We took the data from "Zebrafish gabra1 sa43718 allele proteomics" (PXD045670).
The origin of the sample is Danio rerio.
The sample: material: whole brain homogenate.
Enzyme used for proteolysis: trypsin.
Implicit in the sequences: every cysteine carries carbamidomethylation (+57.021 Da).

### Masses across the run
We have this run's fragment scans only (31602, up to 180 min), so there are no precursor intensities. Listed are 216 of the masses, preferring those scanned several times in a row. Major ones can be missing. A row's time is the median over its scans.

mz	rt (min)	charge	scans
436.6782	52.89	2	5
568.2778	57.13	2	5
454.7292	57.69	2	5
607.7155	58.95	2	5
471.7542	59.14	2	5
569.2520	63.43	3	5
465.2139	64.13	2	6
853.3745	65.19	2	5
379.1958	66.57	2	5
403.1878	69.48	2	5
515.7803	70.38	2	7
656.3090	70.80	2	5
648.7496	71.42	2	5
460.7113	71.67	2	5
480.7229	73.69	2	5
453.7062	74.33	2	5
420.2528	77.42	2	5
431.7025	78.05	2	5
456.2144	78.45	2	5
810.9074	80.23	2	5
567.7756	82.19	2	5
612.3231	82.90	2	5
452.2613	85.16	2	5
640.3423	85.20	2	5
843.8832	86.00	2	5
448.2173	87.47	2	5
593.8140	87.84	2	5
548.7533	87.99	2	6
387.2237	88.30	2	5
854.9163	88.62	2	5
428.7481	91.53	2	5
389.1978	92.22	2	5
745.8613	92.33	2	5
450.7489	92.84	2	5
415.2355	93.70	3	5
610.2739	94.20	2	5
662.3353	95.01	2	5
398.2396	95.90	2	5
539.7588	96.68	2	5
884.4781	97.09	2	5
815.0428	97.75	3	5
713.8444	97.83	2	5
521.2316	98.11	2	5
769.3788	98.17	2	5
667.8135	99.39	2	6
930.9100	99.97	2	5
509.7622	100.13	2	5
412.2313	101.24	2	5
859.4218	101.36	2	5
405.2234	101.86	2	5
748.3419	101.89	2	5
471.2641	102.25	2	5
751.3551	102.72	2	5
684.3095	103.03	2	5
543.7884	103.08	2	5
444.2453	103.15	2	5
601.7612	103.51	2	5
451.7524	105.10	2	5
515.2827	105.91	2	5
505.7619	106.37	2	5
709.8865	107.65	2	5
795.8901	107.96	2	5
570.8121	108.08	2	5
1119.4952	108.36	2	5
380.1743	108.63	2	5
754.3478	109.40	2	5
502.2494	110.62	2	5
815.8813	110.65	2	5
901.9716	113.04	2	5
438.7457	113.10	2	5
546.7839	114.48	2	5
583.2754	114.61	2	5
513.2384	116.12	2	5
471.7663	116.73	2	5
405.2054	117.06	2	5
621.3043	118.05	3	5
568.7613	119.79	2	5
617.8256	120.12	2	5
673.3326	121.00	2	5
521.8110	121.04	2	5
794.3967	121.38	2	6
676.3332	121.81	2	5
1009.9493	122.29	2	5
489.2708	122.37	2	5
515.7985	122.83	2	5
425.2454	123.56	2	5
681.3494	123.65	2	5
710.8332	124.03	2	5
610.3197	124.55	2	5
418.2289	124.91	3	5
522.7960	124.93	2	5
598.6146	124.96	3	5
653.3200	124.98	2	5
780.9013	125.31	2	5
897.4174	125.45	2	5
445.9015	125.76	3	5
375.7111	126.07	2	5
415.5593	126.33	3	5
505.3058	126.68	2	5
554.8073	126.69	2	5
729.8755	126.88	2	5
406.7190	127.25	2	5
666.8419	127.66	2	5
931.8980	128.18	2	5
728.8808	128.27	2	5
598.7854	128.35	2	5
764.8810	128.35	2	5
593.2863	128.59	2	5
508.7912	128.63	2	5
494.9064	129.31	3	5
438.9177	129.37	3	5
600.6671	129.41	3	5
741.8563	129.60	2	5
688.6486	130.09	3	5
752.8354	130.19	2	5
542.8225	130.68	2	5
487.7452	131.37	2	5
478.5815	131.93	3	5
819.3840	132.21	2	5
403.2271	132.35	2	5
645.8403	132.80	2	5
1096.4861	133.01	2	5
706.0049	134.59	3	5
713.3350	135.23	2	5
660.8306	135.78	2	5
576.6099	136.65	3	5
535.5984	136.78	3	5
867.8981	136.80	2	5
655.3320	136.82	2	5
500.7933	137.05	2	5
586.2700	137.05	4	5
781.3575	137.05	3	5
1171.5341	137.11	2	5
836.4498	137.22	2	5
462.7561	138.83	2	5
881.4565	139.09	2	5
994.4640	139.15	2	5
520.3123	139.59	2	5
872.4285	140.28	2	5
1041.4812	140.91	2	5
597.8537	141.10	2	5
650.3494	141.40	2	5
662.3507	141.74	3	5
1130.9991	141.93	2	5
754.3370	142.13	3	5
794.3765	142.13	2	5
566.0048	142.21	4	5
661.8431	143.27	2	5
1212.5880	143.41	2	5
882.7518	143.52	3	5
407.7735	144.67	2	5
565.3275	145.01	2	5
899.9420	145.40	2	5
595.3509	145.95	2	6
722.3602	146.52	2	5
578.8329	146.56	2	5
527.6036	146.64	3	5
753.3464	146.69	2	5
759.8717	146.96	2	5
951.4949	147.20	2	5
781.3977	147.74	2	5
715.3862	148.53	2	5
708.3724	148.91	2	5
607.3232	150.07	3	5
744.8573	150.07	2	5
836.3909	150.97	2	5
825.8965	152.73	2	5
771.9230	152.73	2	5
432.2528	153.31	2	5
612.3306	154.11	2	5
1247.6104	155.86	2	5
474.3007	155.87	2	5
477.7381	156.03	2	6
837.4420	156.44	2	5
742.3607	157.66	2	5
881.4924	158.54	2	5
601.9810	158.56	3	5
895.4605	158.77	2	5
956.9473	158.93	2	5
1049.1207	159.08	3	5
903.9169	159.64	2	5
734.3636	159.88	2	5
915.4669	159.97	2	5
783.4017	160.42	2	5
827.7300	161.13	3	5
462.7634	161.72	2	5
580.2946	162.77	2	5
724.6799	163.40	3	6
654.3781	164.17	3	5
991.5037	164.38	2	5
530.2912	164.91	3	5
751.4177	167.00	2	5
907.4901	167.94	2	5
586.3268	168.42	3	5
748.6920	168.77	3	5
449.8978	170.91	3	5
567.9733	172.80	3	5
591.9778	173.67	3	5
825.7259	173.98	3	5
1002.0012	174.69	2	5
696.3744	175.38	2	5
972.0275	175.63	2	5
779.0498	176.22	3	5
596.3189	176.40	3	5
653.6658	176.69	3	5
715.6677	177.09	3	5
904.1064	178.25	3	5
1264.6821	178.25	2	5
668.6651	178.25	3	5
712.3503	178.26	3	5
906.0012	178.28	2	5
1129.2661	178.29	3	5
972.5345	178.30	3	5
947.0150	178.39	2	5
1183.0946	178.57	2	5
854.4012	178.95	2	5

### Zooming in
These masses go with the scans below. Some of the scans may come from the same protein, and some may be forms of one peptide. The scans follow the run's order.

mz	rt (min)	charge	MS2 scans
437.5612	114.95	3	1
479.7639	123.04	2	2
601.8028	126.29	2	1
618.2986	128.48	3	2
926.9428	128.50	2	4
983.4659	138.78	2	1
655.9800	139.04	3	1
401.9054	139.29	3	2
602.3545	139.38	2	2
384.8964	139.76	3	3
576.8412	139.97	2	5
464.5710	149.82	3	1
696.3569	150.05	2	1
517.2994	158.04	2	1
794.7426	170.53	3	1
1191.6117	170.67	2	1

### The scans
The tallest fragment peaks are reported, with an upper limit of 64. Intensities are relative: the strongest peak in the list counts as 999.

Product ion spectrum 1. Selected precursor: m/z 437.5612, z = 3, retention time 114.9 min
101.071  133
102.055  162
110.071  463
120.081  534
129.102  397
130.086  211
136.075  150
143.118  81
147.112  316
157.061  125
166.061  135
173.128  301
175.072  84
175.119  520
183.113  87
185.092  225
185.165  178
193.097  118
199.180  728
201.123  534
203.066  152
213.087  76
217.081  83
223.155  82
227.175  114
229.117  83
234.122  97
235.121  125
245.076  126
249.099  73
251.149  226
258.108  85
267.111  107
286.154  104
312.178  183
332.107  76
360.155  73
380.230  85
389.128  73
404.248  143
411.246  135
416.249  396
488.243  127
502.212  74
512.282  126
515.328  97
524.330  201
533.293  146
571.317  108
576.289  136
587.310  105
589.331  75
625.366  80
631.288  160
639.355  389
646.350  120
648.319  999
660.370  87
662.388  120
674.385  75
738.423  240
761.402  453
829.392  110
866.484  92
Ranking:
  LSDEQVDLVHR [0.99]
Protein: Ribosome biogenesis protein bop1 (bop1, A0JMQ0)
Fragment annotation:
101.07	imm(Q)
102.06	imm(E)
110.07	imm(H)
173.13	a2+
175.12	y1+
183.11	b2-H2O+
201.12	b2+
312.18	y2+
332.11	int SDE
411.25	y3+
524.33	y4+
639.36	y5+
738.42	y6+
866.48	y7+

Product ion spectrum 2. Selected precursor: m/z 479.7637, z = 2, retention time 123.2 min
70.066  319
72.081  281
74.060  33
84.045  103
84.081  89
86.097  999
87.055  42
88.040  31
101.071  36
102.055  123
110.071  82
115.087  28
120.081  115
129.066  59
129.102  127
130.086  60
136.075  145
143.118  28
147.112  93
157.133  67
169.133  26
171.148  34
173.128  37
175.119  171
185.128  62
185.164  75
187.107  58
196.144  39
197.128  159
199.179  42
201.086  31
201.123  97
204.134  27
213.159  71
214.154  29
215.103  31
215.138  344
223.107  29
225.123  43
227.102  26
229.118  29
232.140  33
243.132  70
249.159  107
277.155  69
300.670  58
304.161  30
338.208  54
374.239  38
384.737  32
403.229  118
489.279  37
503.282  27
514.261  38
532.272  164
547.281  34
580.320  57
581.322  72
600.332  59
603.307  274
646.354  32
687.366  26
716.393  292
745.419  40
Ranking:
  EILAEVER [0.99]
Protein: T-complex protein 1 subunit gamma (cct3, Q8JHI7)
Fragment annotation:
72.08	imm(V)
84.05	imm(E-H2O)
86.10	imm(L/I)
102.06	a1+
157.13	int LA-CO
175.12	y1+
185.13	int LA
201.09	int AE
201.12	int EV-CO
215.14	a2+
225.12	b2-H2O+
229.12	int EV
243.13	b2+
304.16	y2+
338.21	b3-H2O+
403.23	y3+
514.26	y4-H2O+
532.27	y4+
603.31	y5+
716.39	y6+

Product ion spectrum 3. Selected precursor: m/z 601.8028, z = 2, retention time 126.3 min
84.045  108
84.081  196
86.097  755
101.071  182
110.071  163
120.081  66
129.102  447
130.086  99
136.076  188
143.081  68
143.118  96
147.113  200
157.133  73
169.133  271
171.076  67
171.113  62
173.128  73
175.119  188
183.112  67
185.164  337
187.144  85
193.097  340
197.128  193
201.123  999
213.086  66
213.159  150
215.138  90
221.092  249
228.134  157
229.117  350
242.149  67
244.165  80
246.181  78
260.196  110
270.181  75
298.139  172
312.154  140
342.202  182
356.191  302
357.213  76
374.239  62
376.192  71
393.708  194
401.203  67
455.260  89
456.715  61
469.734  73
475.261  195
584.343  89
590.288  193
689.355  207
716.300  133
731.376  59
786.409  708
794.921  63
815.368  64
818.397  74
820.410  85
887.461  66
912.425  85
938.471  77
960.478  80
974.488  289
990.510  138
Ranking:
  DISTPVDVSNR [0.99]
Protein: T-complex protein 1 subunit gamma (cct3, Q8JHI7)
Fragment annotation:
86.10	imm(L/I)
169.13	int PV-CO
175.12	y1+
197.13	int PV
201.12	a2+
229.12	b2+
298.14	b3-H2O+
312.15	int PVD
376.19	y3+
393.71	y7++
401.20	int VDVS
475.26	y4+
590.29	y5+
689.36	y6+
786.41	y7+
887.46	y8+
974.49	y9+

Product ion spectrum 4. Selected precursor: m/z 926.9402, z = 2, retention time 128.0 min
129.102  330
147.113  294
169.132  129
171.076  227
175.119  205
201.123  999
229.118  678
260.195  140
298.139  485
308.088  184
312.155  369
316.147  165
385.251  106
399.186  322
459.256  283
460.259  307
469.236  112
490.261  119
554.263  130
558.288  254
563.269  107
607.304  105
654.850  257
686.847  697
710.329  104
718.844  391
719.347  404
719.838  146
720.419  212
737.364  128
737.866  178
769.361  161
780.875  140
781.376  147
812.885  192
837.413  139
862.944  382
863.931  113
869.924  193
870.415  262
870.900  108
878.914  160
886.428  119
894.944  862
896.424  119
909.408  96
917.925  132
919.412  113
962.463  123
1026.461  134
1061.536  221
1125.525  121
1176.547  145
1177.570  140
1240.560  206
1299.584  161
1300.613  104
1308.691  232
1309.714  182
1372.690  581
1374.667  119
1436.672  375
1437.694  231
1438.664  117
Against scan 3, the neutral mass is about 650.27 Da heavier. Recurring here: scan 3's b2+. Shifted by that mass, divided by the ion's charge: that scan's y3+ to 1026.46 (y8+ here), y4+ to 1125.53 (y9+ here), y5+ to 1240.56 (y10+ here), y7+ to 1436.67 (y12+ here), y7++ to 718.84 (y12++ here).
Ranking:
  DISTPVDVSNRDM[+15.9949]M[+15.9949]LK [0.99]
Protein: T-complex protein 1 subunit gamma (cct3, Q8JHI7)
Fragment annotation:
129.10	y1-H2O+
147.11	y1+
201.12	a2+
229.12	b2+
260.20	y2+
298.14	b3-H2O+
312.16	int PVD
316.15	b3+
399.19	b4-H2O+
490.26	y4-CH4SO+
554.26	y4+
563.27	y9++
686.85	y12-CH4SO++
710.33	b7-H2O+
718.84	y12++
719.35	y12++ isotope
737.36	y13-CH4SO++
737.87	y13-CH4SO++ isotope
769.36	y13++
812.89	y14++
896.42	b9-H2O+
917.93	precursor-H2O++
962.46	y8-CH4SO+
1026.46	y8+
1061.54	y9-CH4SO+
1125.53	y9+
1240.56	y10+
1299.58	b12+
1436.67	y12+

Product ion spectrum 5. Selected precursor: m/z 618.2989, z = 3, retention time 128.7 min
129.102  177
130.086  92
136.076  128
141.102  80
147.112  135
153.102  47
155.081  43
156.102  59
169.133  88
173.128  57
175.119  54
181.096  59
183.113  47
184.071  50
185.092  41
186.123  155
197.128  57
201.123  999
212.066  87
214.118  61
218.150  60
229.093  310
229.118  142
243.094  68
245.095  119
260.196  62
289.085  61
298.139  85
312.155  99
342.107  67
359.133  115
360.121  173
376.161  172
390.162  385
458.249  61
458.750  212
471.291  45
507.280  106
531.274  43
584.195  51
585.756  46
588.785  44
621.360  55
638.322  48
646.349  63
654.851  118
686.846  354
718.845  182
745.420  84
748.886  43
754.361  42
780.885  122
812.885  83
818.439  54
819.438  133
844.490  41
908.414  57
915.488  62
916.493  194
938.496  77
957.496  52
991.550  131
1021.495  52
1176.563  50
The same neutral mass as scan 4, in a different charge state. Shared peaks include that scan's b2+, y1+, y2+, y12++ and y14++.
Ranking:
  DISTPVDVSNRDM[+15.9949]M[+15.9949]LK [0.90]
Protein: T-complex protein 1 subunit gamma (cct3, Q8JHI7)
Fragment annotation:
129.10	y1-H2O+
130.09	y1-NH3+
147.11	y1+
201.12	a2+
229.12	b2+
260.20	y2+
298.14	b3-H2O+
312.16	int PVD
686.85	y12-CH4SO++
718.85	y12++
780.89	y14-CH4SO++
812.89	y14++
1176.56	y10-CH4SO+
Likely co-fragmented peptide: PM[+15.9949]FVVNTNVAK (2+), giving y2+ 218.15, b2+ 245.10, y6+ 646.35, y7+ 745.42, y8+ 844.49, y9+ 991.55

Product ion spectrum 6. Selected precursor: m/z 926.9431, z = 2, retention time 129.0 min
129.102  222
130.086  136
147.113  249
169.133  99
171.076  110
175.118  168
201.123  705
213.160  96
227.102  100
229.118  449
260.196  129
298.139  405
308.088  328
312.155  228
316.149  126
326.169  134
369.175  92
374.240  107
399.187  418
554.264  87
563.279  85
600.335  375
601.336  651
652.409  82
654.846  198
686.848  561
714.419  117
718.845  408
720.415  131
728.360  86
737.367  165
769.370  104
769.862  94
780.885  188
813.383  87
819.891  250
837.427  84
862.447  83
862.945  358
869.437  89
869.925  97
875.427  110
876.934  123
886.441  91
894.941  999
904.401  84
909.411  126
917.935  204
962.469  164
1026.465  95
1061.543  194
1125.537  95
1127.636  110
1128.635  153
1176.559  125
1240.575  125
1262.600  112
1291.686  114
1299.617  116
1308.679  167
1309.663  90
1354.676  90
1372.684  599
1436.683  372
The same neutral mass as scan 5, in a different charge state and at about the same time. The peaks in common include that scan's b2+, y1+, y2+ and y12++.
Ranking:
  DISTPVDVSNRDM[+15.9949]M[+15.9949]LK [0.99]
Protein: T-complex protein 1 subunit gamma (cct3, Q8JHI7)
Fragment annotation:
129.10	y1-H2O+
130.09	y1-NH3+
147.11	y1+
201.12	a2+
229.12	b2+
260.20	y2+
298.14	b3-H2O+
312.16	int PVD
316.15	b3+
399.19	b4-H2O+
554.26	y4+
563.28	y9++
686.85	y12-CH4SO++
718.85	y12++
737.37	y13-CH4SO++
769.37	y13++
837.43	y15-CH4SO++
869.44	y15++
894.94	precursor-CH4SO++
917.94	precursor-H2O++
962.47	y8-CH4SO+
1026.47	y8+
1061.54	y9-CH4SO+
1125.54	y9+
1176.56	y10-CH4SO+
1240.58	y10+
1299.62	b12+
1372.68	y12-CH4SO+
1436.68	y12+

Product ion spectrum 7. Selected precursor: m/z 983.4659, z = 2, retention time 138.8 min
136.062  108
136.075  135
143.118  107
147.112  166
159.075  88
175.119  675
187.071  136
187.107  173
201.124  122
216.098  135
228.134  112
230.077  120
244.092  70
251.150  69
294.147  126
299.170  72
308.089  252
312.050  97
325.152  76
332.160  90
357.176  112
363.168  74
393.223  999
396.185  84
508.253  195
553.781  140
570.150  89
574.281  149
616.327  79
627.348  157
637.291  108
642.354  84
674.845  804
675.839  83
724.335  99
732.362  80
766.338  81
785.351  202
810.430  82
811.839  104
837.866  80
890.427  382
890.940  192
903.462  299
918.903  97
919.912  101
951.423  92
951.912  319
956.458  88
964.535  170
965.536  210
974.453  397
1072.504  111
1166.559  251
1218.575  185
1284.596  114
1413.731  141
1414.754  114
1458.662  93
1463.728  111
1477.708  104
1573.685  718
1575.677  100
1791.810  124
Ranking:
  GESQTDIEIAREEDFAR [0.99]
Protein: T-complex protein 1 subunit gamma (cct3, Q8JHI7)
Fragment annotation:
159.08	a2+
175.12	y1+
187.07	b2+
216.10	int SQ
393.22	y3+
508.25	y4+
553.78	y9++
637.29	y5+
674.85	y11++
732.36	y12++
766.34	y6+
890.43	y15++
974.45	precursor-H2O++
1218.58	y10-NH3+
1458.66	b13+
1463.73	y12+
1573.69	b14+
1791.81	b16+

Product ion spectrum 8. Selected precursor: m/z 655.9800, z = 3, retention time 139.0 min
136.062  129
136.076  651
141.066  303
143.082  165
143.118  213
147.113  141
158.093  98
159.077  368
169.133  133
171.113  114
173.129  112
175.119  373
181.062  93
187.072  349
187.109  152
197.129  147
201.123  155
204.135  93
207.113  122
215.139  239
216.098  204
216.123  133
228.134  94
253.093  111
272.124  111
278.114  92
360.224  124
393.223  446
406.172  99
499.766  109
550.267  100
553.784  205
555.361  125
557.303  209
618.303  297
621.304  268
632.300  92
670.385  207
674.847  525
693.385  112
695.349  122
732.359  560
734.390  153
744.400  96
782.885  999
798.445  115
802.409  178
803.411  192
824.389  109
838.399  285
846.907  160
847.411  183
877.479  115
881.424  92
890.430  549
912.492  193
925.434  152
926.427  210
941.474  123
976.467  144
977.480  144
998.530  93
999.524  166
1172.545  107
The same neutral mass as scan 7, in a different charge state and at about the same time. Shared peaks include that scan's b2+, y1+, y3+, y9++, y11++, y12++ and y15++.
Ranking:
  GESQTDIEIAREEDFAR [0.99]
Protein: T-complex protein 1 subunit gamma (cct3, Q8JHI7)
Fragment annotation:
158.09	y1-NH3+
159.08	a2+
175.12	y1+
187.07	b2+
216.10	int SQ
393.22	y3+
553.78	y9++
618.30	y10++
674.85	y11++
732.36	y12++
782.89	y13++
838.40	y14-NH3++
846.91	y14++
847.41	y14++ isotope
881.42	y15-H2O++
890.43	y15++

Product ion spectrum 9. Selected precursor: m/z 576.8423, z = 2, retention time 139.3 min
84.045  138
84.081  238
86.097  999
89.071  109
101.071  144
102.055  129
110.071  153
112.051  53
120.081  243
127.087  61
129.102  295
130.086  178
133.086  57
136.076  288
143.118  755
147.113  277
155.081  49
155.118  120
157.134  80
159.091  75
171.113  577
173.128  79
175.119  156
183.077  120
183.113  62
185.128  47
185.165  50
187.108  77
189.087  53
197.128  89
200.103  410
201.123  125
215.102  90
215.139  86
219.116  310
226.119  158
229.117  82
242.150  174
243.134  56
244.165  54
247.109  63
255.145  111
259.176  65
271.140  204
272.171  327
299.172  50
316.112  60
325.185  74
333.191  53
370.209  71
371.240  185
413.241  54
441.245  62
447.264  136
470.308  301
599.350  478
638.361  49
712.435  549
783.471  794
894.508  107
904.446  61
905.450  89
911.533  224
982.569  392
Ranking:
  AVAQALEVVPR [0.99]
Protein: T-complex protein 1 subunit gamma (cct3, Q8JHI7)
Fragment annotation:
84.05	imm(E-H2O)
86.10	imm(L/I)
101.07	imm(Q)
102.06	imm(E)
143.12	a2+
157.13	int AL-CO
171.11	b2+
175.12	y1+
185.13	int AL
197.13	int VP
200.10	int AQ
201.12	int EV-CO
215.14	int LE-CO
229.12	int EV
242.15	b3+
243.13	int LE
255.15	y2-NH3+
271.14	int AQA
272.17	y2+
299.17	int VAQ
370.21	b4+
371.24	y3+
413.24	int ALEV
441.25	b5+
447.26	y8-H2O++
470.31	y4+
599.35	y5+
712.44	y6+
783.47	y7+
894.51	y8-NH3+
911.53	y8+
982.57	y9+

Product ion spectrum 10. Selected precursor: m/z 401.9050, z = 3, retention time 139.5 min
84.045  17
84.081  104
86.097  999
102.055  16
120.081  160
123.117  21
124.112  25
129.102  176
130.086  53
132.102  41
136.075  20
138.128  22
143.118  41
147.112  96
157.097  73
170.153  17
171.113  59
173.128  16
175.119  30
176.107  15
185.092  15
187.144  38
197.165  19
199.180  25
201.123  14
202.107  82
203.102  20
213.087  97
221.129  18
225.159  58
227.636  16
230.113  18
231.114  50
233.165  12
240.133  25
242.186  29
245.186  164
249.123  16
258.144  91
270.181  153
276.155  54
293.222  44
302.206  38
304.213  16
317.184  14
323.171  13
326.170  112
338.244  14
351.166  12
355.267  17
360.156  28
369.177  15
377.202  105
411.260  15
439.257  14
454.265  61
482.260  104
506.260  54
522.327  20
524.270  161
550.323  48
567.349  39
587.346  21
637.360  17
Ranking:
  LKPDLIFTEK [0.99]
Protein: T-complex protein 1 subunit gamma (cct3, Q8JHI7)
Fragment annotation:
84.05	imm(E-H2O)
84.08	imm(K-NH3)
86.10	imm(L/I)
102.06	imm(E)
120.08	imm(F)
129.10	y1-H2O+
130.09	y1-NH3+
147.11	y1+
185.09	int PD-CO
213.09	int PD
221.13	int FT-CO
225.16	b2-NH3+
227.64	b4++
231.11	int FT-H2O
242.19	b2+
249.12	int FT
258.14	y2-H2O+
276.16	y2+
326.17	int PDL
377.20	y3+
439.26	int PDLI
454.27	b4+
506.26	y4-H2O+
524.27	y4+
550.32	b5-NH3+
567.35	b5+
637.36	y5+

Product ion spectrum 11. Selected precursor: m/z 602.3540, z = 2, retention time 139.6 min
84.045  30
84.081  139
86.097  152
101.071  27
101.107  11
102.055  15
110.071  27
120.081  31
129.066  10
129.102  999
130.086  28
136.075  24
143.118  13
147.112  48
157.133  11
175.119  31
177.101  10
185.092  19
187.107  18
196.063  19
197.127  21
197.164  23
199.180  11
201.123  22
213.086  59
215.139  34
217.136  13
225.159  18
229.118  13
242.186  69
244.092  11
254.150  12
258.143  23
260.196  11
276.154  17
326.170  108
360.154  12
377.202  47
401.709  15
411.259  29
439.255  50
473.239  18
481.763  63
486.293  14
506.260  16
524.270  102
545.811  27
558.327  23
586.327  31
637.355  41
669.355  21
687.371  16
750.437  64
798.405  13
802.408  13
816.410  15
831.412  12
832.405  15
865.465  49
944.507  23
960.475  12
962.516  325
The same neutral mass as scan 10, at another charge and at about the same time. Shared peaks include that scan's b2+, y1+, y2+, y3+, y4+ and y5+.
Ranking:
  LKPDLIFTEK [0.99]
Protein: T-complex protein 1 subunit gamma (cct3, Q8JHI7)
Fragment annotation:
84.05	imm(E-H2O)
84.08	imm(K-NH3)
86.10	imm(L/I)
101.11	imm(K)
102.06	imm(E)
120.08	imm(F)
129.10	y1-H2O+
130.09	y1-NH3+
147.11	y1+
225.16	b2-NH3+
242.19	b2+
258.14	y2-H2O+
276.15	y2+
326.17	int PDL
377.20	y3+
439.26	int PDLI
481.76	y8++
506.26	y4-H2O+
524.27	y4+
545.81	y9++
637.36	y5+
687.37	int PDLIFT
750.44	y6+
865.47	y7+
944.51	y8-H2O+
962.52	y8+

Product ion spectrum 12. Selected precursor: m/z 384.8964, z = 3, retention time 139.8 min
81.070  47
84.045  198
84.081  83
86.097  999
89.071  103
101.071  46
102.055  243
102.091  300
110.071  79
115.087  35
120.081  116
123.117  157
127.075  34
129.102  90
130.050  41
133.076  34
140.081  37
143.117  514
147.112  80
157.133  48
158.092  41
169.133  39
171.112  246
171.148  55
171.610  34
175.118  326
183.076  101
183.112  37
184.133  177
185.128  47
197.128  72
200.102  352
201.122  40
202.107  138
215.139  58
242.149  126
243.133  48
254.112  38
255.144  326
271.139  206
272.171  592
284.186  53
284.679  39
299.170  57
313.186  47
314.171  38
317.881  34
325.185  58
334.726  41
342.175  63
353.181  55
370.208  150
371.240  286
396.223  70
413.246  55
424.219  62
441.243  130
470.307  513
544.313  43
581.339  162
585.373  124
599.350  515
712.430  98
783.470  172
Same neutral mass as scan 9, in a different charge state and at about the same time. Shared peaks include that scan's b5+, y1+, y2+, y3+, y4+, y5+, y6+ and y7+.
Ranking:
  AVAQALEVVPR [0.99]
Protein: T-complex protein 1 subunit gamma (cct3, Q8JHI7)
Fragment annotation:
84.05	imm(E-H2O)
86.10	imm(L/I)
101.07	imm(Q)
102.06	imm(E)
143.12	a2+
157.13	int AL-CO
158.09	y1-NH3+
169.13	int VP-CO
171.11	b2+
175.12	y1+
185.13	int AL
197.13	int VP
200.10	int AQ
215.14	int LE-CO
242.15	b3+
243.13	int LE
255.14	y2-NH3+
271.14	int AQA
272.17	y2+
299.17	int VAQ
313.19	int QAL
314.17	int ALE
353.18	b4-NH3+
370.21	b4+
371.24	y3+
413.25	a5+
424.22	b5-NH3+
441.24	b5+
470.31	y4+
581.34	y5-H2O+
599.35	y5+
712.43	y6+
783.47	y7+

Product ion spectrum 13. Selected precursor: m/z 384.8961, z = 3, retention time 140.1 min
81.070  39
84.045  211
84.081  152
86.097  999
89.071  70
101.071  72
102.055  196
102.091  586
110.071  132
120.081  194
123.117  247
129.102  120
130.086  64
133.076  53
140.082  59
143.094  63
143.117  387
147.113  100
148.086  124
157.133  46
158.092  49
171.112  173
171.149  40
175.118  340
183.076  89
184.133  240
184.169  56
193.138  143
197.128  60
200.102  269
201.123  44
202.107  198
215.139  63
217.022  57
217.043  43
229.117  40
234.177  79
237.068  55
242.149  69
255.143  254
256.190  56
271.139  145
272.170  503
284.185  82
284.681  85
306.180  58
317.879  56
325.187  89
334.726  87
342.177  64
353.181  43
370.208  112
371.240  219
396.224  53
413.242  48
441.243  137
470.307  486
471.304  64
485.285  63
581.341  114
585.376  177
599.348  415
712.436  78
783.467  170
The same precursor as scan 12 and at about the same time. Shared peaks include scan 12's b5+, y1+, y2+, y3+, y4+, y5+, y6+ and y7+.
Ranking:
  AVAQALEVVPR [0.99]
Protein: T-complex protein 1 subunit gamma (cct3, Q8JHI7)
Fragment annotation:
84.05	imm(E-H2O)
86.10	imm(L/I)
101.07	imm(Q)
102.06	imm(E)
143.12	a2+
158.09	y1-NH3+
171.11	b2+
175.12	y1+
197.13	int VP
200.10	int AQ
201.12	int EV-CO
229.12	int EV
242.15	b3+
255.14	y2-NH3+
271.14	int AQA
272.17	y2+
353.18	b4-NH3+
370.21	b4+
371.24	y3+
441.24	b5+
470.31	y4+
581.34	y5-H2O+
599.35	y5+
712.44	y6+
783.47	y7+

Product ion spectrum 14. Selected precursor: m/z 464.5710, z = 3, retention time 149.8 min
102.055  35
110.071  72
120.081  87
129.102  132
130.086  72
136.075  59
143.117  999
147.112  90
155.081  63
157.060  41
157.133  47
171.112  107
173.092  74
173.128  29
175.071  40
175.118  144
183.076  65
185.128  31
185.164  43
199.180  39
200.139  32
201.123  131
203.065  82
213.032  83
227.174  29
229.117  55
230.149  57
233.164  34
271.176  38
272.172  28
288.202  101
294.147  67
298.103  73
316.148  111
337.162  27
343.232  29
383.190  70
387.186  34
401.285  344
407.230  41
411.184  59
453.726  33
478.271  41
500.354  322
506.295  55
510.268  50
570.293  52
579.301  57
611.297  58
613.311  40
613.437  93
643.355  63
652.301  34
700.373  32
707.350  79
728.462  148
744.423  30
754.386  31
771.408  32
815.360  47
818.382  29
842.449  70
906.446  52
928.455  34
Ranking:
  GISDLAQHYLM[+15.9949]K [0.99]
Protein: T-complex protein 1 subunit gamma (cct3, Q8JHI7)
Fragment annotation:
110.07	imm(H)
129.10	y1-H2O+
130.09	y1-NH3+
136.08	imm(Y)
143.12	a2+
147.11	y1+
171.11	b2+
230.15	a3+
294.15	y2+
316.15	int ISD
337.16	int AQH
343.23	y3-CH4SO+
387.19	int SDLA
407.23	y3+
453.73	y7++
478.27	y8-CH4SO++
506.30	y4-CH4SO+
510.27	y8++
570.29	y4+
579.30	y10-CH4SO++
611.30	y10++
643.36	y5-CH4SO+
707.35	y5+
771.41	y6-CH4SO+
818.38	y6-NH3+
842.45	y7-CH4SO+
906.45	y7+

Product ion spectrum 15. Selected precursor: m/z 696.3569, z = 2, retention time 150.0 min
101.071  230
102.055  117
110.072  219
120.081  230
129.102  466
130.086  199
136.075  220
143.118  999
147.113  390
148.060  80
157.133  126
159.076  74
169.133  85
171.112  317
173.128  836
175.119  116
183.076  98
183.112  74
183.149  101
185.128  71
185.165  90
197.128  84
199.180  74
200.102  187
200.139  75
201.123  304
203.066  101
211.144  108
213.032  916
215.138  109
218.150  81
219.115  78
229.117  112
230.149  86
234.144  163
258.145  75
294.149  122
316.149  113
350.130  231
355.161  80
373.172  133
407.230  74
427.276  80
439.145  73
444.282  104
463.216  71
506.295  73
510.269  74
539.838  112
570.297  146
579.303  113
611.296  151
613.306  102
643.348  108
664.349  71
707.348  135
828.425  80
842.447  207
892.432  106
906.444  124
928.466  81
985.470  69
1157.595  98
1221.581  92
The same neutral mass as scan 14, in a different charge state and at about the same time. The peaks in common include that scan's y1+, y2+, y3+, y4+, y5+, y7+, y8++ and y10++.
Ranking:
  GISDLAQHYLM[+15.9949]K [0.99]
Protein: T-complex protein 1 subunit gamma (cct3, Q8JHI7)
Fragment annotation:
101.07	imm(Q)
110.07	imm(H)
129.10	y1-H2O+
130.09	y1-NH3+
136.08	imm(Y)
143.12	a2+
147.11	y1+
171.11	b2+
230.15	a3+
258.15	b3+
294.15	y2+
316.15	int ISD
355.16	b4-H2O+
373.17	b4+
407.23	y3+
506.30	y4-CH4SO+
510.27	y8++
570.30	y4+
579.30	y10-CH4SO++
611.30	y10++
664.35	precursor-CH4SO++
707.35	y5+
842.45	y7-CH4SO+
906.44	y7+
985.47	b9+
1157.60	y10-CH4SO+
1221.58	y10+

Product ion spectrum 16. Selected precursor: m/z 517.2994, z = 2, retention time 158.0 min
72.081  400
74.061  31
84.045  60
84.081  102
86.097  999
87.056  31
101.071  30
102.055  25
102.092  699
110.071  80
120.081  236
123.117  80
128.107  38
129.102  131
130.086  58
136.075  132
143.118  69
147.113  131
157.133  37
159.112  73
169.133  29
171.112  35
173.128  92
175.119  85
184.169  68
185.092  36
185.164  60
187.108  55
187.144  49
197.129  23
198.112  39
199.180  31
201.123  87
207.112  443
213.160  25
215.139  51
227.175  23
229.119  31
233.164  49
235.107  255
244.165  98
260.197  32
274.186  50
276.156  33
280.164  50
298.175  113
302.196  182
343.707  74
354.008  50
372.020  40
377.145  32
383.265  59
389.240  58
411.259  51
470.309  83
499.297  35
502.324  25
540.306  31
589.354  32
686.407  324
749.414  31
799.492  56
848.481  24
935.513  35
Ranking:
  SFIPSLIEK [0.99]
Protein: Ribosome biogenesis protein bop1 (bop1, A0JMQ0)
Fragment annotation:
84.05	imm(E-H2O)
84.08	imm(K-NH3)
86.10	imm(L/I)
102.06	imm(E)
120.08	imm(F)
129.10	y1-H2O+
130.09	y1-NH3+
147.11	y1+
173.13	int SL-CO
185.09	int PS
199.18	int LI-CO
201.12	int SL
207.11	a2+
227.18	int LI
235.11	b2+
276.16	y2+
280.16	int IPS-H2O
298.18	int IPS
343.71	y6++
389.24	y3+
411.26	int IPSL
502.32	y4+
540.31	int PSLIE
589.35	y5+
686.41	y6+
799.49	y7+

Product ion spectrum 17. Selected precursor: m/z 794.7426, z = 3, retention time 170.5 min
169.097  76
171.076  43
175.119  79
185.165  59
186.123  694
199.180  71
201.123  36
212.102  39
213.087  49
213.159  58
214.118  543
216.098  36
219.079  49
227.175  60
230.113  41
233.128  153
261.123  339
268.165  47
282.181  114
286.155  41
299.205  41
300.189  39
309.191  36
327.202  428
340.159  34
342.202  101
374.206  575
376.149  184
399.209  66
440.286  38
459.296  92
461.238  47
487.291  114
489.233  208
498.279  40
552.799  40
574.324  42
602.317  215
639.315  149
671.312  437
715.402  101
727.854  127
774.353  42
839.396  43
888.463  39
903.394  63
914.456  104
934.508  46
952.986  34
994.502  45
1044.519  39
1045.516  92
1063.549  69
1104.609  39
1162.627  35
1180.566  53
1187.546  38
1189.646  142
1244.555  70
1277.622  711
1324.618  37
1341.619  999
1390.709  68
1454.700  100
Ranking:
  NVLLDPYLLPGGGAVEM[+15.9949]EVSHR [0.99]
Protein: T-complex protein 1 subunit gamma (cct3, Q8JHI7)
Fragment annotation:
175.12	y1+
185.17	int VL-CO
186.12	a2+
199.18	int LL-CO
212.10	int PGG
213.09	int DP
213.16	int VL
214.12	b2+
227.18	int LL
233.13	int PY-CO
261.12	int PY
268.17	int LPG
299.21	a3+
309.19	b3-H2O+
327.20	b3+
340.16	int PGGGA
342.20	int LLD
374.21	int PYL
376.15	int DPY
399.21	y3+
440.29	b4+
487.29	int PYLL
489.23	int LDPY
498.28	y4+
639.32	y13-CH4SO++
671.31	y13++
727.85	y14++
774.35	y6+
839.40	y7-CH4SO+
903.39	y7+
914.46	y17++
1180.57	y12-CH4SO+
1187.55	y11+
1244.56	y12+
1277.62	y13-CH4SO+
1341.62	y13+
1390.71	y14-CH4SO+
1454.70	y14+

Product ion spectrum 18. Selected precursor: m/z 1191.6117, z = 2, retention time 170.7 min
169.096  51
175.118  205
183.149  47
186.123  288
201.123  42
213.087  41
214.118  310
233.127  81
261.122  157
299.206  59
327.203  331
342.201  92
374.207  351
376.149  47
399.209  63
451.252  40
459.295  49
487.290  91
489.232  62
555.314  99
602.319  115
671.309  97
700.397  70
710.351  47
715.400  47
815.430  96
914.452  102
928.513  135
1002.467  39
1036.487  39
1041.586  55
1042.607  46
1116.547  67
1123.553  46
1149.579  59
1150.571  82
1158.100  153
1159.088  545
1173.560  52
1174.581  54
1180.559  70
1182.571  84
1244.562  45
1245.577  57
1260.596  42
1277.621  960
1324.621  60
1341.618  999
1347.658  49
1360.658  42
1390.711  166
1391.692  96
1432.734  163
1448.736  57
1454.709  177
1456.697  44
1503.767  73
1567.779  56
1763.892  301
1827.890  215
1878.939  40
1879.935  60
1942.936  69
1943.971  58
The same neutral mass as scan 17, at another charge and at about the same time. Recurring here: that scan's b3+, y1+, y3+, y12+, y13+, y13++, y14+ and y17++.
Ranking:
  NVLLDPYLLPGGGAVEM[+15.9949]EVSHR [0.99]
Protein: T-complex protein 1 subunit gamma (cct3, Q8JHI7)
Fragment annotation:
175.12	y1+
186.12	a2+
213.09	int DP
214.12	b2+
233.13	int PY-CO
261.12	int PY
299.21	a3+
327.20	b3+
342.20	int LLD
374.21	int PYL
376.15	int DPY
399.21	y3+
487.29	int PYLL
489.23	int LDPY
555.31	b5+
671.31	y13++
815.43	b7+
914.45	y17++
928.51	b8+
1002.47	y8+
1041.59	b9+
1123.55	y11-CH4SO+
1244.56	y12+
1245.58	y12+ isotope
1277.62	y13-CH4SO+
1341.62	y13+
1390.71	y14-CH4SO+
1454.71	y14+
1567.78	y15+
1763.89	y17-CH4SO+
1827.89	y17+
1878.94	y18-CH4SO+
1879.94	y18-CH4SO+ isotope
1942.94	y18+

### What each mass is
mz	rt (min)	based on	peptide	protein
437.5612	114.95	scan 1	LSDEQVDLVHR	bop1
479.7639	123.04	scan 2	EILAEVER	cct3
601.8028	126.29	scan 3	DISTPVDVSNR	cct3
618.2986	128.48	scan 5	DISTPVDVSNRDM[+15.9949]M[+15.9949]LK	cct3
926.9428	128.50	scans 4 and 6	DISTPVDVSNRDM[+15.9949]M[+15.9949]LK	cct3
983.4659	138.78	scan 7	GESQTDIEIAREEDFAR	cct3
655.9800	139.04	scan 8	GESQTDIEIAREEDFAR	cct3
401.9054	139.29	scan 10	LKPDLIFTEK	cct3
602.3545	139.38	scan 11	LKPDLIFTEK	cct3
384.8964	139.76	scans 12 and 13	AVAQALEVVPR	cct3
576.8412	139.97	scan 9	AVAQALEVVPR	cct3
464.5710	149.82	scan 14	GISDLAQHYLM[+15.9949]K	cct3
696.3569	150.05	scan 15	GISDLAQHYLM[+15.9949]K	cct3
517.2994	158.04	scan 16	SFIPSLIEK	bop1
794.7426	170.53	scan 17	NVLLDPYLLPGGGAVEM[+15.9949]EVSHR	cct3
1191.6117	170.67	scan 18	NVLLDPYLLPGGGAVEM[+15.9949]EVSHR	cct3

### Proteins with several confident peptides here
- Scans 1 and 16: 2 peptides of Ribosome biogenesis protein bop1 (bop1, A0JMQ0). These scans cover residues 226-236 and 275-283 of its 777 residues.
- Scans 2, 3, 4, 5, 6, 7, 8, 9, 10, 11, 12, 13, 14, 15, 17 and 18: 8 peptides of T-complex protein 1 subunit gamma (cct3, Q8JHI7). These scans cover residues 138-153, 249-265, 284-305, 381-388, 399-420 and 438-448 of its 543 residues.